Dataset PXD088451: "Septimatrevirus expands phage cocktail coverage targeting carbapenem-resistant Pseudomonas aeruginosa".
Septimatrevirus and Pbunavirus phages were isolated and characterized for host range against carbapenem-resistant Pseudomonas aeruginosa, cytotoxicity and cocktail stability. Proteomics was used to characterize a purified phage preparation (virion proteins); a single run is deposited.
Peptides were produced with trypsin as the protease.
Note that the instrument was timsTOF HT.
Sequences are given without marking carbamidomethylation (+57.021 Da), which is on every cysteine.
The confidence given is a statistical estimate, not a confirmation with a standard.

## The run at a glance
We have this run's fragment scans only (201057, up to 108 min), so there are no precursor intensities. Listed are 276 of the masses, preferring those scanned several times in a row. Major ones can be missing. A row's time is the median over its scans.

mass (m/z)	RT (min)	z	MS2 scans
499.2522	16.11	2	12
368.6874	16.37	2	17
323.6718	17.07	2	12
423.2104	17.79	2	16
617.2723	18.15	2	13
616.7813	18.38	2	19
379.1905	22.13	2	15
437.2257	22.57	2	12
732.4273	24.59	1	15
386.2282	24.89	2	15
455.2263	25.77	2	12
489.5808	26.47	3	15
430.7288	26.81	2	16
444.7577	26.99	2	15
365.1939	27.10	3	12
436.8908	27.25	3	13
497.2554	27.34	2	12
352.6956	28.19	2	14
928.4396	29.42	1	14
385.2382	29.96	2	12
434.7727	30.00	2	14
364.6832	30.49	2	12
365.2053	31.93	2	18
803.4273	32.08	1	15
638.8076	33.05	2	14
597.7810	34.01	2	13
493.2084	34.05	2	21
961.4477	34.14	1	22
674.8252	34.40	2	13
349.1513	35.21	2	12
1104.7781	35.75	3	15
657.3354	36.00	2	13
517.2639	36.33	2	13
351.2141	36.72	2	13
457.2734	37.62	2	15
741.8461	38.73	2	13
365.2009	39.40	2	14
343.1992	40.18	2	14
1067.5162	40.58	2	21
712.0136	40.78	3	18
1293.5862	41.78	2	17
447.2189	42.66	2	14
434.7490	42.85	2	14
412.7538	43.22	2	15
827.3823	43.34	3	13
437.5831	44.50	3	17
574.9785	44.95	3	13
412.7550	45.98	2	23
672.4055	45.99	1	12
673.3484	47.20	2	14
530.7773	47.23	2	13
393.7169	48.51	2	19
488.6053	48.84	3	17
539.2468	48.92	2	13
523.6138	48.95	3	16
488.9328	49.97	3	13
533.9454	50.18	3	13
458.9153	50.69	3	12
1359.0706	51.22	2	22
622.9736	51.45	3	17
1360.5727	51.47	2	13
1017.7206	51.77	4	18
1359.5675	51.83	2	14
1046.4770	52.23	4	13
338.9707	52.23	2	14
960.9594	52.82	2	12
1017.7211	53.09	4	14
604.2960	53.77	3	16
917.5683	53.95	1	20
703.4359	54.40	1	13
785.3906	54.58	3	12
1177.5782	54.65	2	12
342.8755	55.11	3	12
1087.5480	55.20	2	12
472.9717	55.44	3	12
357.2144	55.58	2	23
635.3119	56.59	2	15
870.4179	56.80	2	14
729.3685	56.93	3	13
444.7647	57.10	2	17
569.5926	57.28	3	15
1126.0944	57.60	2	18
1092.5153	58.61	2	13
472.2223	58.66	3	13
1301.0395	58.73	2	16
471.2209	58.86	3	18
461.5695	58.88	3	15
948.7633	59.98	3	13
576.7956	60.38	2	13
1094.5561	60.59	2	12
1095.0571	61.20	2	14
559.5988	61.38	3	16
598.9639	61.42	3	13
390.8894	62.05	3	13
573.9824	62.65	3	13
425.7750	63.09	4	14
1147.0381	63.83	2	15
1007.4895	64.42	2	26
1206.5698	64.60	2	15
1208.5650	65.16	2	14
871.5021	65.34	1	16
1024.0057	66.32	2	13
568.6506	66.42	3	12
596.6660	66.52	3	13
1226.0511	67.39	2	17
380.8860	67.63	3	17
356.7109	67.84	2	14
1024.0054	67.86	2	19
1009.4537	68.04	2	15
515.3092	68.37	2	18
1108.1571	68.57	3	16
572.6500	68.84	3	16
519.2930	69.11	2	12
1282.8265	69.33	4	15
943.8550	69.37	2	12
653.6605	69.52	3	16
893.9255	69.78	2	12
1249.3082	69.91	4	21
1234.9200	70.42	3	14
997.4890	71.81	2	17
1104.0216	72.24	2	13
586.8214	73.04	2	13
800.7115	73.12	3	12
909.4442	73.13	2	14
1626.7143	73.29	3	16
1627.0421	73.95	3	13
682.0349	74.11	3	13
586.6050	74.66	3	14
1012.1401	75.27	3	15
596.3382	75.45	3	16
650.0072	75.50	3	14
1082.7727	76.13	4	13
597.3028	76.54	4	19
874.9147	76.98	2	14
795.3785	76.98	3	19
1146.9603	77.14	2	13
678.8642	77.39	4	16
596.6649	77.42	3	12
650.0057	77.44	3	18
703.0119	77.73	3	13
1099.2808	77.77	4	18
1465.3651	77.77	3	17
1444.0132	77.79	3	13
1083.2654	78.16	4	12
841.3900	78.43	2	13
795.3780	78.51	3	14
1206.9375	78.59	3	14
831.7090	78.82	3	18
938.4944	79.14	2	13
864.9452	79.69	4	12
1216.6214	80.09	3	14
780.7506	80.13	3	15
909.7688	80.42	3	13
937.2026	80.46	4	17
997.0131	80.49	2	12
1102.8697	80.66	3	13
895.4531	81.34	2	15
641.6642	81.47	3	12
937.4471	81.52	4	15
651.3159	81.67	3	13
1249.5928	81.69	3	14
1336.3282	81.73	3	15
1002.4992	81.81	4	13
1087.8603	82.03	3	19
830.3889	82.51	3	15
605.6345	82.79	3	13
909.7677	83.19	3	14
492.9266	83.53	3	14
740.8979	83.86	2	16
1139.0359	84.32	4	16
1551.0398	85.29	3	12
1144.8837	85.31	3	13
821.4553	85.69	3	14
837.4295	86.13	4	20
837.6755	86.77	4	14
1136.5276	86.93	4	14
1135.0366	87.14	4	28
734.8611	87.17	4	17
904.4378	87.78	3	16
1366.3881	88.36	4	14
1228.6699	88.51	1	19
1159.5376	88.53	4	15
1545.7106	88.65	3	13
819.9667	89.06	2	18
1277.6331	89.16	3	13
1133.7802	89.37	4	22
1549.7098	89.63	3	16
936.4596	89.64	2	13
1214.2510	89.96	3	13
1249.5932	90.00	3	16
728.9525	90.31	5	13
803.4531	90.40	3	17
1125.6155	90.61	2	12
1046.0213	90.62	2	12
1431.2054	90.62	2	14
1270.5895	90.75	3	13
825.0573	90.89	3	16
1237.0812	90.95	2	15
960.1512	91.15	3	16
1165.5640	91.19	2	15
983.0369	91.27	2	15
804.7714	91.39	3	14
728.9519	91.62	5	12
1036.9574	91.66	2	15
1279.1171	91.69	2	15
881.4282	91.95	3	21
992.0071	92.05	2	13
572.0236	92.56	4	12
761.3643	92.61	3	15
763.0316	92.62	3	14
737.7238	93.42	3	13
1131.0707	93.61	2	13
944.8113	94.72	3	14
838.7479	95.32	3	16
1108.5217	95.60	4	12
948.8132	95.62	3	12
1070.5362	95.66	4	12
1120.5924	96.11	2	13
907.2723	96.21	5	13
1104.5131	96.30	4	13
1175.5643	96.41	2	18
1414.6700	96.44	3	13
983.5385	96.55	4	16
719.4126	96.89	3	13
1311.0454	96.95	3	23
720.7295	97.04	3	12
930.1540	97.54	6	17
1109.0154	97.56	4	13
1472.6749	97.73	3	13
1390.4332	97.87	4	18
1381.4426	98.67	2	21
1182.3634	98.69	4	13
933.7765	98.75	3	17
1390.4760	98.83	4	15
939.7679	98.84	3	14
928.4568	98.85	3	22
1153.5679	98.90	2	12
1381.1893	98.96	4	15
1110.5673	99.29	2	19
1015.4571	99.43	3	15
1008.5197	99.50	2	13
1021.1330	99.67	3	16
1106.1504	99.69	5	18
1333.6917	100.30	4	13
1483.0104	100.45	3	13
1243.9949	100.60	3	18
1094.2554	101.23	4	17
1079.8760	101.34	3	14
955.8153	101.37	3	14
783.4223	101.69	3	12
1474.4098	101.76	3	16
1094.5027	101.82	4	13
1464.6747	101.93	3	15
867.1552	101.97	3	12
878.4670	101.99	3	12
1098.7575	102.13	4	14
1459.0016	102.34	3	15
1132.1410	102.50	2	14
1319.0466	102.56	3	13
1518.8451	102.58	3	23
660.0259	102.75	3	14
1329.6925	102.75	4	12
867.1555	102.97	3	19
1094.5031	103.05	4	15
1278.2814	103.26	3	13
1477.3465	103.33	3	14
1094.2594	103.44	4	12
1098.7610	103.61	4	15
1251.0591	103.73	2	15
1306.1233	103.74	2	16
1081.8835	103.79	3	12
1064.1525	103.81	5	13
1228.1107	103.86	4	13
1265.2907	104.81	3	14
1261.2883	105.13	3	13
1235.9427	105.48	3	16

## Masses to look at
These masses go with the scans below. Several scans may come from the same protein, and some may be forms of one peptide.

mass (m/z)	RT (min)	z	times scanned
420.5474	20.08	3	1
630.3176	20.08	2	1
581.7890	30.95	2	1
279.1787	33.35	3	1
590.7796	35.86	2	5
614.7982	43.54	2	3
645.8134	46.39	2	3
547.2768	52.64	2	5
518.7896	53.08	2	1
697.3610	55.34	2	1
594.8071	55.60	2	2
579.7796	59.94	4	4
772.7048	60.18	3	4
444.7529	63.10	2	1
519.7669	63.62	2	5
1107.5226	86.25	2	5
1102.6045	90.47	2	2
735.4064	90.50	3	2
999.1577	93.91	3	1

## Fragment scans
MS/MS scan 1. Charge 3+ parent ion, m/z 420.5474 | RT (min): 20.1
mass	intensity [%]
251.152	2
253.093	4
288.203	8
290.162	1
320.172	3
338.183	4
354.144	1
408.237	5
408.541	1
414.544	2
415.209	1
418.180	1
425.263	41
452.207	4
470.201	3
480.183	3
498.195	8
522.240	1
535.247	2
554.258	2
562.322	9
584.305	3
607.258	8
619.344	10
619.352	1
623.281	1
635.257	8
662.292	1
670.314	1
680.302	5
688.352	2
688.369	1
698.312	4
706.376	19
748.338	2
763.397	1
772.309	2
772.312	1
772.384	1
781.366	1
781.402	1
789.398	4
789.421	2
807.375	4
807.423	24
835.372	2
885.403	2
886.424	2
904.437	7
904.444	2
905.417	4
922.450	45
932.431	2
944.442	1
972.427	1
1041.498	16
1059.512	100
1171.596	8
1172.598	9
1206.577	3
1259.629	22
What each peak is: y9 at 1059.512, y8 at 922.450, y3 at 425.263, y7 at 807.423, prec at 1259.629, y6 at 706.376, y9-H2O at 1041.498, y5 at 619.344, y4 at 562.322, y10 at 1172.598, y2 at 288.203, y8-H2O at 904.437, b7-H2O at 680.302, y3-NH3 at 408.237, y8-NH3 at 905.417, a8 at 807.375, b7 at 698.312, internal HD at 253.093, b3 at 338.183, b3-H2O at 320.172, prec-H2O+++ at 414.544, b8 at 835.372, b5 at 554.258, internal LH at 251.152, internal HDT at 354.144, y6-H2O at 688.369, b9 at 972.427, b6-H2O at 623.281, a7 at 670.314
Candidates, best first:
- SLHDTSGHHLR (0.99)

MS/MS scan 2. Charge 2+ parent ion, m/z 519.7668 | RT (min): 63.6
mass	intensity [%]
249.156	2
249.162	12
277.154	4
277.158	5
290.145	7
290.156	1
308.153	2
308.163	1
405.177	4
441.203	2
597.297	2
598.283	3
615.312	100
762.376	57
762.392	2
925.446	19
What each peak is: y5 at 615.312, y6 at 762.376, y7 at 925.446, a2 at 249.162, y2 at 290.145, b2 at 277.154, y3 at 405.177, y5-NH3 at 598.283, y5-H2O at 597.297, internal PIDD at 441.203, y5++ at 308.163
Candidates, best first:
- IYFPIDDR (0.99)

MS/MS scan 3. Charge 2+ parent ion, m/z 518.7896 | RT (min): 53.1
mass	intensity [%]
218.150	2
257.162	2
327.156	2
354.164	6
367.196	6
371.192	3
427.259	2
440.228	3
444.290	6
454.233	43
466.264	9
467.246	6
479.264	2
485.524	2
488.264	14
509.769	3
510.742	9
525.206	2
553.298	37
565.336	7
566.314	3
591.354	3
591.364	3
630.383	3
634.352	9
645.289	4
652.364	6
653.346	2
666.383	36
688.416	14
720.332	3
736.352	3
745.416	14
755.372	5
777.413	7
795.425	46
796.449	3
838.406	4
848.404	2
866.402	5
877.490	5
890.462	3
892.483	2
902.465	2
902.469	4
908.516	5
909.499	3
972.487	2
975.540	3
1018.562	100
What each peak is: y7 at 795.425, y4 at 454.233, y5 at 553.298, y6 at 666.383, b4-H2O at 466.264, b5-H2O at 565.336, y7-H2O at 777.413, b3-NH3 at 354.164, y3 at 367.196, b4-NH3 at 467.246, b6-H2O at 652.364, y8 at 908.516, b3 at 371.192, b5-NH3 at 566.314, b8 at 890.462, b6-NH3 at 653.346
Candidates, best first:
- QLELVSYGK (0.99)

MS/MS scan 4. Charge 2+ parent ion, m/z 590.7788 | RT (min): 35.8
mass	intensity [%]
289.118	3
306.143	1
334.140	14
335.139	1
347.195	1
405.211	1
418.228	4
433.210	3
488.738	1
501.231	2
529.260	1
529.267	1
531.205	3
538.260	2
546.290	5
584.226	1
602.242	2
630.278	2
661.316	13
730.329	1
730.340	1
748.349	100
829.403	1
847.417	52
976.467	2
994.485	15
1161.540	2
What each peak is: y7 at 748.349, y8 at 847.417, y9 at 994.485, b3 at 334.140, y6 at 661.316, y5 at 546.290, y4 at 418.228, b4 at 433.210, y9-H2O at 976.467, a4 at 405.211, y3 at 347.195, y5-NH3 at 529.260, y9-H2O++ at 488.738, a3 at 306.143, y8-H2O at 829.403, y7-H2O at 730.340
Candidates, best first:
- DAFVSDQAEAK (0.99)

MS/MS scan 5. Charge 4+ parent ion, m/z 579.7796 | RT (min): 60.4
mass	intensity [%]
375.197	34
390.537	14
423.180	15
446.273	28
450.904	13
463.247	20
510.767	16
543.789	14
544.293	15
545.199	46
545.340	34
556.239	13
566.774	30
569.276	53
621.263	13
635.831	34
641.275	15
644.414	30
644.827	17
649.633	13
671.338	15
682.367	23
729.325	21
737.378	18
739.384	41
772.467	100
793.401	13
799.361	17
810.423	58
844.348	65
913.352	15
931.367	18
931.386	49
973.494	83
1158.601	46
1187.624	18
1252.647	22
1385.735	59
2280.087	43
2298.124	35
What each peak is: y9 at 973.494, b7 at 844.348, y13 at 1385.735, y8 at 810.423, y5 at 569.276, b8 at 931.386, b4 at 545.199, y7 at 739.384, y12-H2O++ at 635.831, y3 at 375.197, y6 at 682.367, b6 at 729.325, y11 at 1187.624, y12++ at 644.827, y10++ isotope at 544.293, b8-H2O at 913.352, y10++ at 543.789, b10-H2O++ at 556.239, y8-NH3 at 793.401
Candidates, best first:
- YEHDLADSPTTLYAGLGHAER (0.99)

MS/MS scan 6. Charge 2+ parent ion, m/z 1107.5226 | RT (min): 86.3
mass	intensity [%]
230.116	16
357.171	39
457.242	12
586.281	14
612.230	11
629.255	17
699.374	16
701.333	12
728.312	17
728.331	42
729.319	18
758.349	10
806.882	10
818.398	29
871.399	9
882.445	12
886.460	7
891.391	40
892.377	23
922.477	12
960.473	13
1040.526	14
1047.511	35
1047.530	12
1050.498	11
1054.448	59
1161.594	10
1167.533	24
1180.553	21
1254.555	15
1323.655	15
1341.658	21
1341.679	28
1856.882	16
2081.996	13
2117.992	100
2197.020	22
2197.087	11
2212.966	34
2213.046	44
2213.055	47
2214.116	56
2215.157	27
What each peak is: b9 at 1054.448, b8 at 891.391, y10 at 1047.511, b10 at 1167.533, b6 at 629.255, b7 at 728.312, y2 at 230.116, y6 at 699.374, b17 at 1856.882, b11 at 1254.555, y12 at 1323.655, y5 at 586.281, b19 at 2081.996, y9 at 960.473, y4 at 457.242, b6-NH3 at 612.230
Candidates, best first:
- QGGEQEVYYISGGFLEVQPN (0.98)

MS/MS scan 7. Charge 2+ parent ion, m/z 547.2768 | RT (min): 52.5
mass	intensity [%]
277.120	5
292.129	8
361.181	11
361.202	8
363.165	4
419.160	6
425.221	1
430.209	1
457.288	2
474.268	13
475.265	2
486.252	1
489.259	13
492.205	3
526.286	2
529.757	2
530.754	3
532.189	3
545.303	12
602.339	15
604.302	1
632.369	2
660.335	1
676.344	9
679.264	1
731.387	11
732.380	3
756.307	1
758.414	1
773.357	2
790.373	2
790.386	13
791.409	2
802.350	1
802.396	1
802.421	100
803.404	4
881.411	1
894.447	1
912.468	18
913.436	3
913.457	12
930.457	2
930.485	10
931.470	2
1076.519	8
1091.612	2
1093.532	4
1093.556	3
What each peak is: y6 at 802.421, y7-H2O at 912.468, y4 at 602.339, y3 at 489.259, y7-NH3 at 913.457, y5 at 731.387, y7 at 930.485, y2 at 361.202, b2 at 292.129, b3 at 363.165, b4 at 492.205
Candidates, best first:
- YQAELQWR (0.99)

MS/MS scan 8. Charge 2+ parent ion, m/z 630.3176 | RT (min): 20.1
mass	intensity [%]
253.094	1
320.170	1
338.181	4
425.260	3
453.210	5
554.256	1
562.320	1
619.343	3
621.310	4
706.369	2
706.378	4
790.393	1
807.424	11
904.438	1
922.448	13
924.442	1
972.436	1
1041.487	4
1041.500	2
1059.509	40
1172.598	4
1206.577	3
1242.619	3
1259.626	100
Same neutral mass as scan 1, at another charge and at about the same time. Shared peaks include that scan's y3, y4, y5, y6, y7, y8, y9 and y10.
What each peak is: prec at 1259.626, y9 at 1059.509, y8 at 922.448, y7 at 807.424, b4 at 453.210, prec-H2O++ at 621.310, b3 at 338.181, y6 at 706.378, y10 at 1172.598, y3 at 425.260, y5 at 619.343, y9-H2O at 1041.500, b3-H2O at 320.170, b5 at 554.256, y4 at 562.320, y7-NH3 at 790.393, y8-H2O at 904.438, b9 at 972.436, internal HD at 253.094
Candidates, best first:
- SLHDTSGHHLR (0.99)

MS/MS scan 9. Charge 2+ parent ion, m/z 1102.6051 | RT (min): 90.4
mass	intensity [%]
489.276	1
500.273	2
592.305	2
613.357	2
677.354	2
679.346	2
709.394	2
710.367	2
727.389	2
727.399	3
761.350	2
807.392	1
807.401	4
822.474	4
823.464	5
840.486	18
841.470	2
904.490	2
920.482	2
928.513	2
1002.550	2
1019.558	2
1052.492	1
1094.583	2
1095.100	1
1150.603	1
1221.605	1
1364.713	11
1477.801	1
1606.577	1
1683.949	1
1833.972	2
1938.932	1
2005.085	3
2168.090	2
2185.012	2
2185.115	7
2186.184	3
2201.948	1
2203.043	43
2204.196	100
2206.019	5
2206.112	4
What each peak is: prec at 2204.196, b8 at 840.486, y13 at 1364.713, b8-NH3 at 823.464, b8-H2O at 822.474, b7 at 727.399, b6 at 613.357, b5 at 500.273, y9 at 904.490, y6 at 677.354, b7-H2O at 709.394, b7-NH3 at 710.367, y17 at 1833.972, y19++ at 1002.550, y14 at 1477.801, y4 at 489.276
Candidates, best first:
- SIGLELNIPIYSGGLTSSQVR (0.90)

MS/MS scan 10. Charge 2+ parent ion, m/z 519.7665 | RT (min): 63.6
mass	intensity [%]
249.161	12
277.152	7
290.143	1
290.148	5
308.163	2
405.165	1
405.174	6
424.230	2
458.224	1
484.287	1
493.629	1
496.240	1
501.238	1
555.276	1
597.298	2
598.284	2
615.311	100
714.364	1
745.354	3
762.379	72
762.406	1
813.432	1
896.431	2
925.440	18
The same precursor as scan 2 and at about the same time. Recurring here: that scan's b2, y2, y3, y5, y5++, y6 and y7.
What each peak is: y5 at 615.311, y6 at 762.379, y7 at 925.440, a2 at 249.161, b2 at 277.152, y3 at 405.174, y2 at 290.148, y6-NH3 at 745.354, y5++ at 308.163, y5-H2O at 597.298, y5-NH3 at 598.284, b3 at 424.230, y4-NH3 at 501.238
Candidates, best first:
- IYFPIDDR (0.99)

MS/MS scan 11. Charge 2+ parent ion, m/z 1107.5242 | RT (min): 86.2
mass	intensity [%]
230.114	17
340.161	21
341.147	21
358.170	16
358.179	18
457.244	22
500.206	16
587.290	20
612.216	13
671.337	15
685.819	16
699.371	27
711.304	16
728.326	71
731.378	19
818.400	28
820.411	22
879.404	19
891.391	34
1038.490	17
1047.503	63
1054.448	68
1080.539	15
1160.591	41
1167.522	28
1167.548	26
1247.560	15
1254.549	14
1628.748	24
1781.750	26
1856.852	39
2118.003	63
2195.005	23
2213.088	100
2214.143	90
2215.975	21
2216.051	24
Same precursor as scan 6 and at about the same time. The peaks in common include that scan's b9, b10, b11, b17, y2, y4, y6 and y10.
What each peak is: b7 at 728.326, b9 at 1054.448, y10 at 1047.503, y11 at 1160.591, b17 at 1856.852, b8 at 891.391, b10 at 1167.522, y6 at 699.371, b15 at 1628.748, y4 at 457.244, y3-NH3 at 341.147, y3-H2O at 340.161, y2 at 230.114, y3 at 358.170, b7-NH3 at 711.304, b5 at 500.206, b11 at 1254.549, b6-NH3 at 612.216
Candidates, best first:
- QGGEQEVYYISGGFLEVQPN (0.99)

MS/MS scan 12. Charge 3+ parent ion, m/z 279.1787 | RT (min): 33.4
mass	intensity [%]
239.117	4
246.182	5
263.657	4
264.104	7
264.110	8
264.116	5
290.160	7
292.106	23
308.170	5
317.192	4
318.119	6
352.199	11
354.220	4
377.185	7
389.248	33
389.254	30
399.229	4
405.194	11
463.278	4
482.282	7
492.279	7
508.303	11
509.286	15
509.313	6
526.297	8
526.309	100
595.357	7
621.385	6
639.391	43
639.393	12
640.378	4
What each peak is: y4 at 526.309, y3 at 389.248, y4-NH3 at 509.286, y5 at 639.393, y4-H2O at 508.303, internal LHT at 352.199, y5-H2O at 621.385, y4++ at 263.657
Candidates, best first:
- VPLHTLR (0.90)

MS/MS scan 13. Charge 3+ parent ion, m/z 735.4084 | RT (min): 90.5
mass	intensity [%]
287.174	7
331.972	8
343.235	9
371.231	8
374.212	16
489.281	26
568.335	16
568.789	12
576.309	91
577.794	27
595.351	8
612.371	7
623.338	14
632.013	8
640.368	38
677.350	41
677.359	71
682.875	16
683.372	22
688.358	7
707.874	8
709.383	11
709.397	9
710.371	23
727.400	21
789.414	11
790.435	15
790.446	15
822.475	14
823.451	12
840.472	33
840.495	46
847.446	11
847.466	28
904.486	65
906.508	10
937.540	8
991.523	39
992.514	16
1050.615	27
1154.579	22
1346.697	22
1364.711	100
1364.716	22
Same neutral mass as scan 9, in a different charge state and at about the same time. Recurring here: that scan's b7, b8, y4, y6, y9 and y13.
What each peak is: y5 at 576.309, y6 at 677.359, y9 at 904.486, y10 at 991.523, b8 at 840.472, y8 at 847.466, b10 at 1050.615, y11++ at 577.794, y4 at 489.281, b7-NH3 at 710.371, y13++ isotope at 683.372, y11 at 1154.579, y13 at 1364.716, y13-H2O at 1346.697, b7 at 727.400, y13++ at 682.875, y7 at 790.446, b8-H2O at 822.475, b8-NH3 at 823.451, y11-H2O++ at 568.789, b7-H2O at 709.383, a4 at 343.235, b9 at 937.540, b6-H2O at 595.351, b4 at 371.231
Candidates, best first:
- SIGLELNIPIYSGGLTSSQVR (0.99)

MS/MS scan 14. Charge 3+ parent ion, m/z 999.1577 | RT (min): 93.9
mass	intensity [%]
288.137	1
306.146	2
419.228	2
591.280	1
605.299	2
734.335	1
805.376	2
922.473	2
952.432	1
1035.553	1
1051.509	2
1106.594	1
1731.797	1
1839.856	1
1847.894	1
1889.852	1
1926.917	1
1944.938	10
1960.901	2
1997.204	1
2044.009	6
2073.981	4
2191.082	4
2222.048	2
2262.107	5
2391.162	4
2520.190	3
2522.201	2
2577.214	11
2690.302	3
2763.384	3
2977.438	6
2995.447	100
What each peak is: prec at 2995.447, y23 at 2577.214, y17 at 1944.938, y18 at 2044.009, y20 at 2262.107, y19 at 2191.082, y21 at 2391.162, b20 at 2073.981, y22 at 2520.190, y24 at 2690.302, b8 at 805.376, b19 at 1960.901, y7 at 922.473, b10 at 1051.509, b4 at 419.228, b3 at 306.146, b6 at 605.299, b7 at 734.335, b9 at 952.432, y17-H2O at 1926.917, b3-H2O at 288.137, b16 at 1731.797, y8 at 1035.553, b18 at 1889.852, y4 at 591.280, y9 at 1106.594, y16 at 1847.894
Candidates, best first:
- FSALGEEAFVPHTETDSAALFALEEWK (0.99)

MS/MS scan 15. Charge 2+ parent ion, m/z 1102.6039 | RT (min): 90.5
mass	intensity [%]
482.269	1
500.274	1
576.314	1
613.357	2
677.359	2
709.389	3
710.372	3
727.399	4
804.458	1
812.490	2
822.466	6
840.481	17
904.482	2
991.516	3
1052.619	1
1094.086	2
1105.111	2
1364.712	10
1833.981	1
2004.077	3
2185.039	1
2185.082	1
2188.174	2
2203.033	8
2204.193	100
The same precursor as scan 9 and at about the same time. Shared peaks include scan 9's b5, b6, b7, b8, y6, y9, y13 and y17.
What each peak is: prec at 2204.193, b8 at 840.481, y13 at 1364.712, b8-H2O at 822.466, b7 at 727.399, b7-H2O at 709.389, b7-NH3 at 710.372, y19 at 2004.077, y10 at 991.516, prec-NH3++ at 1094.086, a8 at 812.490, y9 at 904.482, b6 at 613.357, y6 at 677.359, b5-H2O at 482.269, y17 at 1833.981, b5 at 500.274, y5 at 576.314
Candidates, best first:
- SIGLELNIPIYSGGLTSSQVR (0.99)

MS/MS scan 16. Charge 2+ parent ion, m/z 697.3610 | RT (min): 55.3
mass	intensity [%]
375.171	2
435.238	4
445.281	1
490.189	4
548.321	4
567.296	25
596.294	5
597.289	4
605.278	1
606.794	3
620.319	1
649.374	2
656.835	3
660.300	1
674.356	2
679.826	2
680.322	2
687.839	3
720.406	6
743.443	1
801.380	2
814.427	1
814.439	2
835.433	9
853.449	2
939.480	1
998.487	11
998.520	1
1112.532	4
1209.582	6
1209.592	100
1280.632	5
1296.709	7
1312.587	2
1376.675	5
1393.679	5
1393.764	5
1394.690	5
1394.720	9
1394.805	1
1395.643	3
What each peak is: y10 at 1209.592, y7 at 835.433, y6 at 720.406, y10-H2O++ at 596.294, y11 at 1280.632, y3 at 435.238, y9 at 1112.532, y4 at 548.321, y5 at 649.374
Candidates, best first:
- LAPNYDATLYPR (0.99)

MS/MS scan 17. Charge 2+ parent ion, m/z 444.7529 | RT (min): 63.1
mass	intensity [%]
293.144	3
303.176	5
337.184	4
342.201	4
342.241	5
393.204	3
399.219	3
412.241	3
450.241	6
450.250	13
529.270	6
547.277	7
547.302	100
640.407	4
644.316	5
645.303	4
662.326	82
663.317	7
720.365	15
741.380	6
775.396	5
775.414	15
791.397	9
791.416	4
What each peak is: y5 at 547.302, y6 at 662.326, y7 at 775.414, y4 at 450.250, y6-H2O at 644.316, y3 at 303.176, y6-NH3 at 645.303, b3 at 342.201
Candidates, best first:
- LLDPFGAR (0.99)

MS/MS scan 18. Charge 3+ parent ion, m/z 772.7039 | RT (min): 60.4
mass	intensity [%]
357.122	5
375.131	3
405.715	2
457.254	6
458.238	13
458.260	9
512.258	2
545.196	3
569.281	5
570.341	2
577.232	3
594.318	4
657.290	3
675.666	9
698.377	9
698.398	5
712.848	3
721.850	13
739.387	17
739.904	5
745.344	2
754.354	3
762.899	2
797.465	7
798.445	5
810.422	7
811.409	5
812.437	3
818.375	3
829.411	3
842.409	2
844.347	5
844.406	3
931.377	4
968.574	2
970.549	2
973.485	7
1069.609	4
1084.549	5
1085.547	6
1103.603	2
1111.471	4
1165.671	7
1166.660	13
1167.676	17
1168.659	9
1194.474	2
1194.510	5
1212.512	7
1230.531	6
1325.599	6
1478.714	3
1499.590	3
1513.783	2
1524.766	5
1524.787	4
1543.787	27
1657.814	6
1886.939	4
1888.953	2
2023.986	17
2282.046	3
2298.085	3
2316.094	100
The same neutral mass as scan 5, in a different charge state and at about the same time. Shared peaks include scan 5's b4, b7, b8, y5, y7, y8 and y9.
What each peak is: prec at 2316.094, y19 at 2023.986, y7 at 739.387, y9 at 973.485, b11-H2O at 1212.512, y8 at 810.422, b12-H2O at 1325.599, b11 at 1230.531, b7 at 844.347, y5 at 569.281, y18 at 1886.939, b8 at 931.377, y11++ at 594.318, b10-H2O at 1111.471, b4 at 545.196, y4 at 512.258, y8++ at 405.715
Candidates, best first:
- YEHDLADSPTTLYAGLGHAER (0.99)

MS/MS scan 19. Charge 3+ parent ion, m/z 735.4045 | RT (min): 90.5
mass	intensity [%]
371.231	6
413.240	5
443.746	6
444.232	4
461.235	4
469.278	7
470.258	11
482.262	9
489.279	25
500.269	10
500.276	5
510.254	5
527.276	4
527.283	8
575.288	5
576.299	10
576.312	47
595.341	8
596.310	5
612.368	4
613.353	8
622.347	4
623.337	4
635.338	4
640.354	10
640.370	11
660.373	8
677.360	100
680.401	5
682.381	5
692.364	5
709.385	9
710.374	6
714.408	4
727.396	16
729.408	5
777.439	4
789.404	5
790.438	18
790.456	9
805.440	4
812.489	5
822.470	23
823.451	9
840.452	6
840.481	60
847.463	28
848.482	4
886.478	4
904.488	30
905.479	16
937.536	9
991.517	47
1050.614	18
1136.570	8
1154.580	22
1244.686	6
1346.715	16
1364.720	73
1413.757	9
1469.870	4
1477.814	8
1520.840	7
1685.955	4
The same neutral mass as scan 15, in a different charge state and at about the same time. Shared peaks include that scan's b6, b7, b8, y5, y6, y9, y10 and y13.
What each peak is: y6 at 677.360, y13 at 1364.720, b8 at 840.481, y5 at 576.312, y10 at 991.517, y9 at 904.488, y8 at 847.463, y4 at 489.279, b8-H2O at 822.470, y11 at 1154.580, y7 at 790.438, b10 at 1050.614, b7 at 727.396, y13-H2O at 1346.715, internal LELN at 470.258, b5 at 500.269, b9 at 937.536, b8-NH3 at 823.451, b7-H2O at 709.385, b5-H2O at 482.262, b6-H2O at 595.341, y11-H2O at 1136.570, y14 at 1477.814, b6 at 613.353, b7-NH3 at 710.374, y9-H2O++ at 443.746, b4 at 371.231, a8 at 812.489, prec-H2O+++ at 729.408, internal IGLE at 413.240, y9-NH3++ at 444.232, y9-H2O at 886.478
Candidates, best first:
- SIGLELNIPIYSGGLTSSQVR (0.99)

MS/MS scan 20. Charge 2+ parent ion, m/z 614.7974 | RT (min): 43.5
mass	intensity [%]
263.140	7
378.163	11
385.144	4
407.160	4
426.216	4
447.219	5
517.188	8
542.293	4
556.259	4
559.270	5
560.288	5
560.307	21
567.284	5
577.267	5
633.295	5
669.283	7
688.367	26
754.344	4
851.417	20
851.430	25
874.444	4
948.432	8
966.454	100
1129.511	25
What each peak is: y9 at 966.454, y7 at 688.367, y8 at 851.430, y10 at 1129.511, y6 at 560.307, b3 at 378.163, y9-H2O at 948.432, b2 at 263.140, b5 at 669.283, y5 at 447.219, y10-H2O++ at 556.259, y6-H2O at 542.293, y8++ at 426.216
Candidates, best first:
- VYDYQLGGDAK (0.99)

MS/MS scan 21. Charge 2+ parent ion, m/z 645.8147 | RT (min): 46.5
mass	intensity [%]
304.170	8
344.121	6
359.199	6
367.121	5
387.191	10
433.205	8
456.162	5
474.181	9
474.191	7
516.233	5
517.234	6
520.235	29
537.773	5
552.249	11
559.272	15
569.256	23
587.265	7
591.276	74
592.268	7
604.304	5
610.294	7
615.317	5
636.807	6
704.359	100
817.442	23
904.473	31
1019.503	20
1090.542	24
What each peak is: y6 at 704.359, y5 at 591.276, y8 at 904.473, y4 at 520.235, y10 at 1090.542, y7 at 817.442, b6-H2O at 569.256, y9 at 1019.503, a6 at 559.272, internal ADSI at 387.191, b5 at 474.181, y3 at 433.205, b6 at 587.265, y11++ at 610.294, prec-H2O++ at 636.807
Candidates, best first:
- AEADSILASEER (0.99)

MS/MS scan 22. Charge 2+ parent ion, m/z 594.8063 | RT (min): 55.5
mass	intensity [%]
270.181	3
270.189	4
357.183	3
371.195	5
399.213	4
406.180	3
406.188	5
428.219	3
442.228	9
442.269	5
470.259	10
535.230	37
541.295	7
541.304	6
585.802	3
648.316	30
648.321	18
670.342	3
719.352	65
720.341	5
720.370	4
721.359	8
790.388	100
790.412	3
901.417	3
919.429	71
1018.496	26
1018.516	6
What each peak is: y7 at 790.388, y8 at 919.429, y6 at 719.352, y4 at 535.230, y5 at 648.316, y9 at 1018.496, b5 at 470.259, b6 at 541.295, a5 at 442.269, y3 at 406.188, internal VEAA at 371.195, prec-H2O++ at 585.802, y8-H2O at 901.417, b3 at 270.181
Candidates, best first:
- GIVEAAIEACR (0.99)

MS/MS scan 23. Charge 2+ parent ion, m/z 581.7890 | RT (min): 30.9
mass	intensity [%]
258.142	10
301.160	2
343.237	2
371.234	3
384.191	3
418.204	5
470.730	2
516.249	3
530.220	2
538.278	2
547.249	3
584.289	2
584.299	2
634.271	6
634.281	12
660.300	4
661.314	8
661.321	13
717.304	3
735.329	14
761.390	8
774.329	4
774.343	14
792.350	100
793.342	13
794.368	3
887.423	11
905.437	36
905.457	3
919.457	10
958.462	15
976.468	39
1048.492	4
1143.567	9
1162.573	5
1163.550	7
What each peak is: y7 at 792.350, y9 at 976.468, y8 at 905.437, y9-H2O at 958.462, y7-H2O at 774.343, y6 at 735.329, y5 at 634.281, y8-H2O at 887.423, b3 at 258.142, prec at 1162.573, y3 at 418.204, y4 at 547.249, b4 at 371.234, y6-H2O at 717.304, a4 at 343.237, y4-NH3 at 530.220, y10++ at 538.278
Candidates, best first:
- SVAIGTSENER (0.99)

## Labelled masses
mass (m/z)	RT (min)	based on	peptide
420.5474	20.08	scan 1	SLHDTSGHHLR
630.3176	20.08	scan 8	SLHDTSGHHLR
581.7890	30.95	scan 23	SVAIGTSENER
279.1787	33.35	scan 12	VPLHTLR
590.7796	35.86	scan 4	DAFVSDQAEAK
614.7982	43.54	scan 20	VYDYQLGGDAK
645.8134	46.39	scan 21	AEADSILASEER
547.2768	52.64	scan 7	YQAELQWR
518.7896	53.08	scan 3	QLELVSYGK
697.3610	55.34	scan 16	LAPNYDATLYPR
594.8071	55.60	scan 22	GIVEAAIEACR
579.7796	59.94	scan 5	YEHDLADSPTTLYAGLGHAER
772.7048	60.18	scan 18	YEHDLADSPTTLYAGLGHAER
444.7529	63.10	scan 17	LLDPFGAR
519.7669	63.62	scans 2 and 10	IYFPIDDR
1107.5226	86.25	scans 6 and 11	QGGEQEVYYISGGFLEVQPN
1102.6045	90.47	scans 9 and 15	SIGLELNIPIYSGGLTSSQVR
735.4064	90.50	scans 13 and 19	SIGLELNIPIYSGGLTSSQVR
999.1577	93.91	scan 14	FSALGEEAFVPHTETDSAALFALEEWK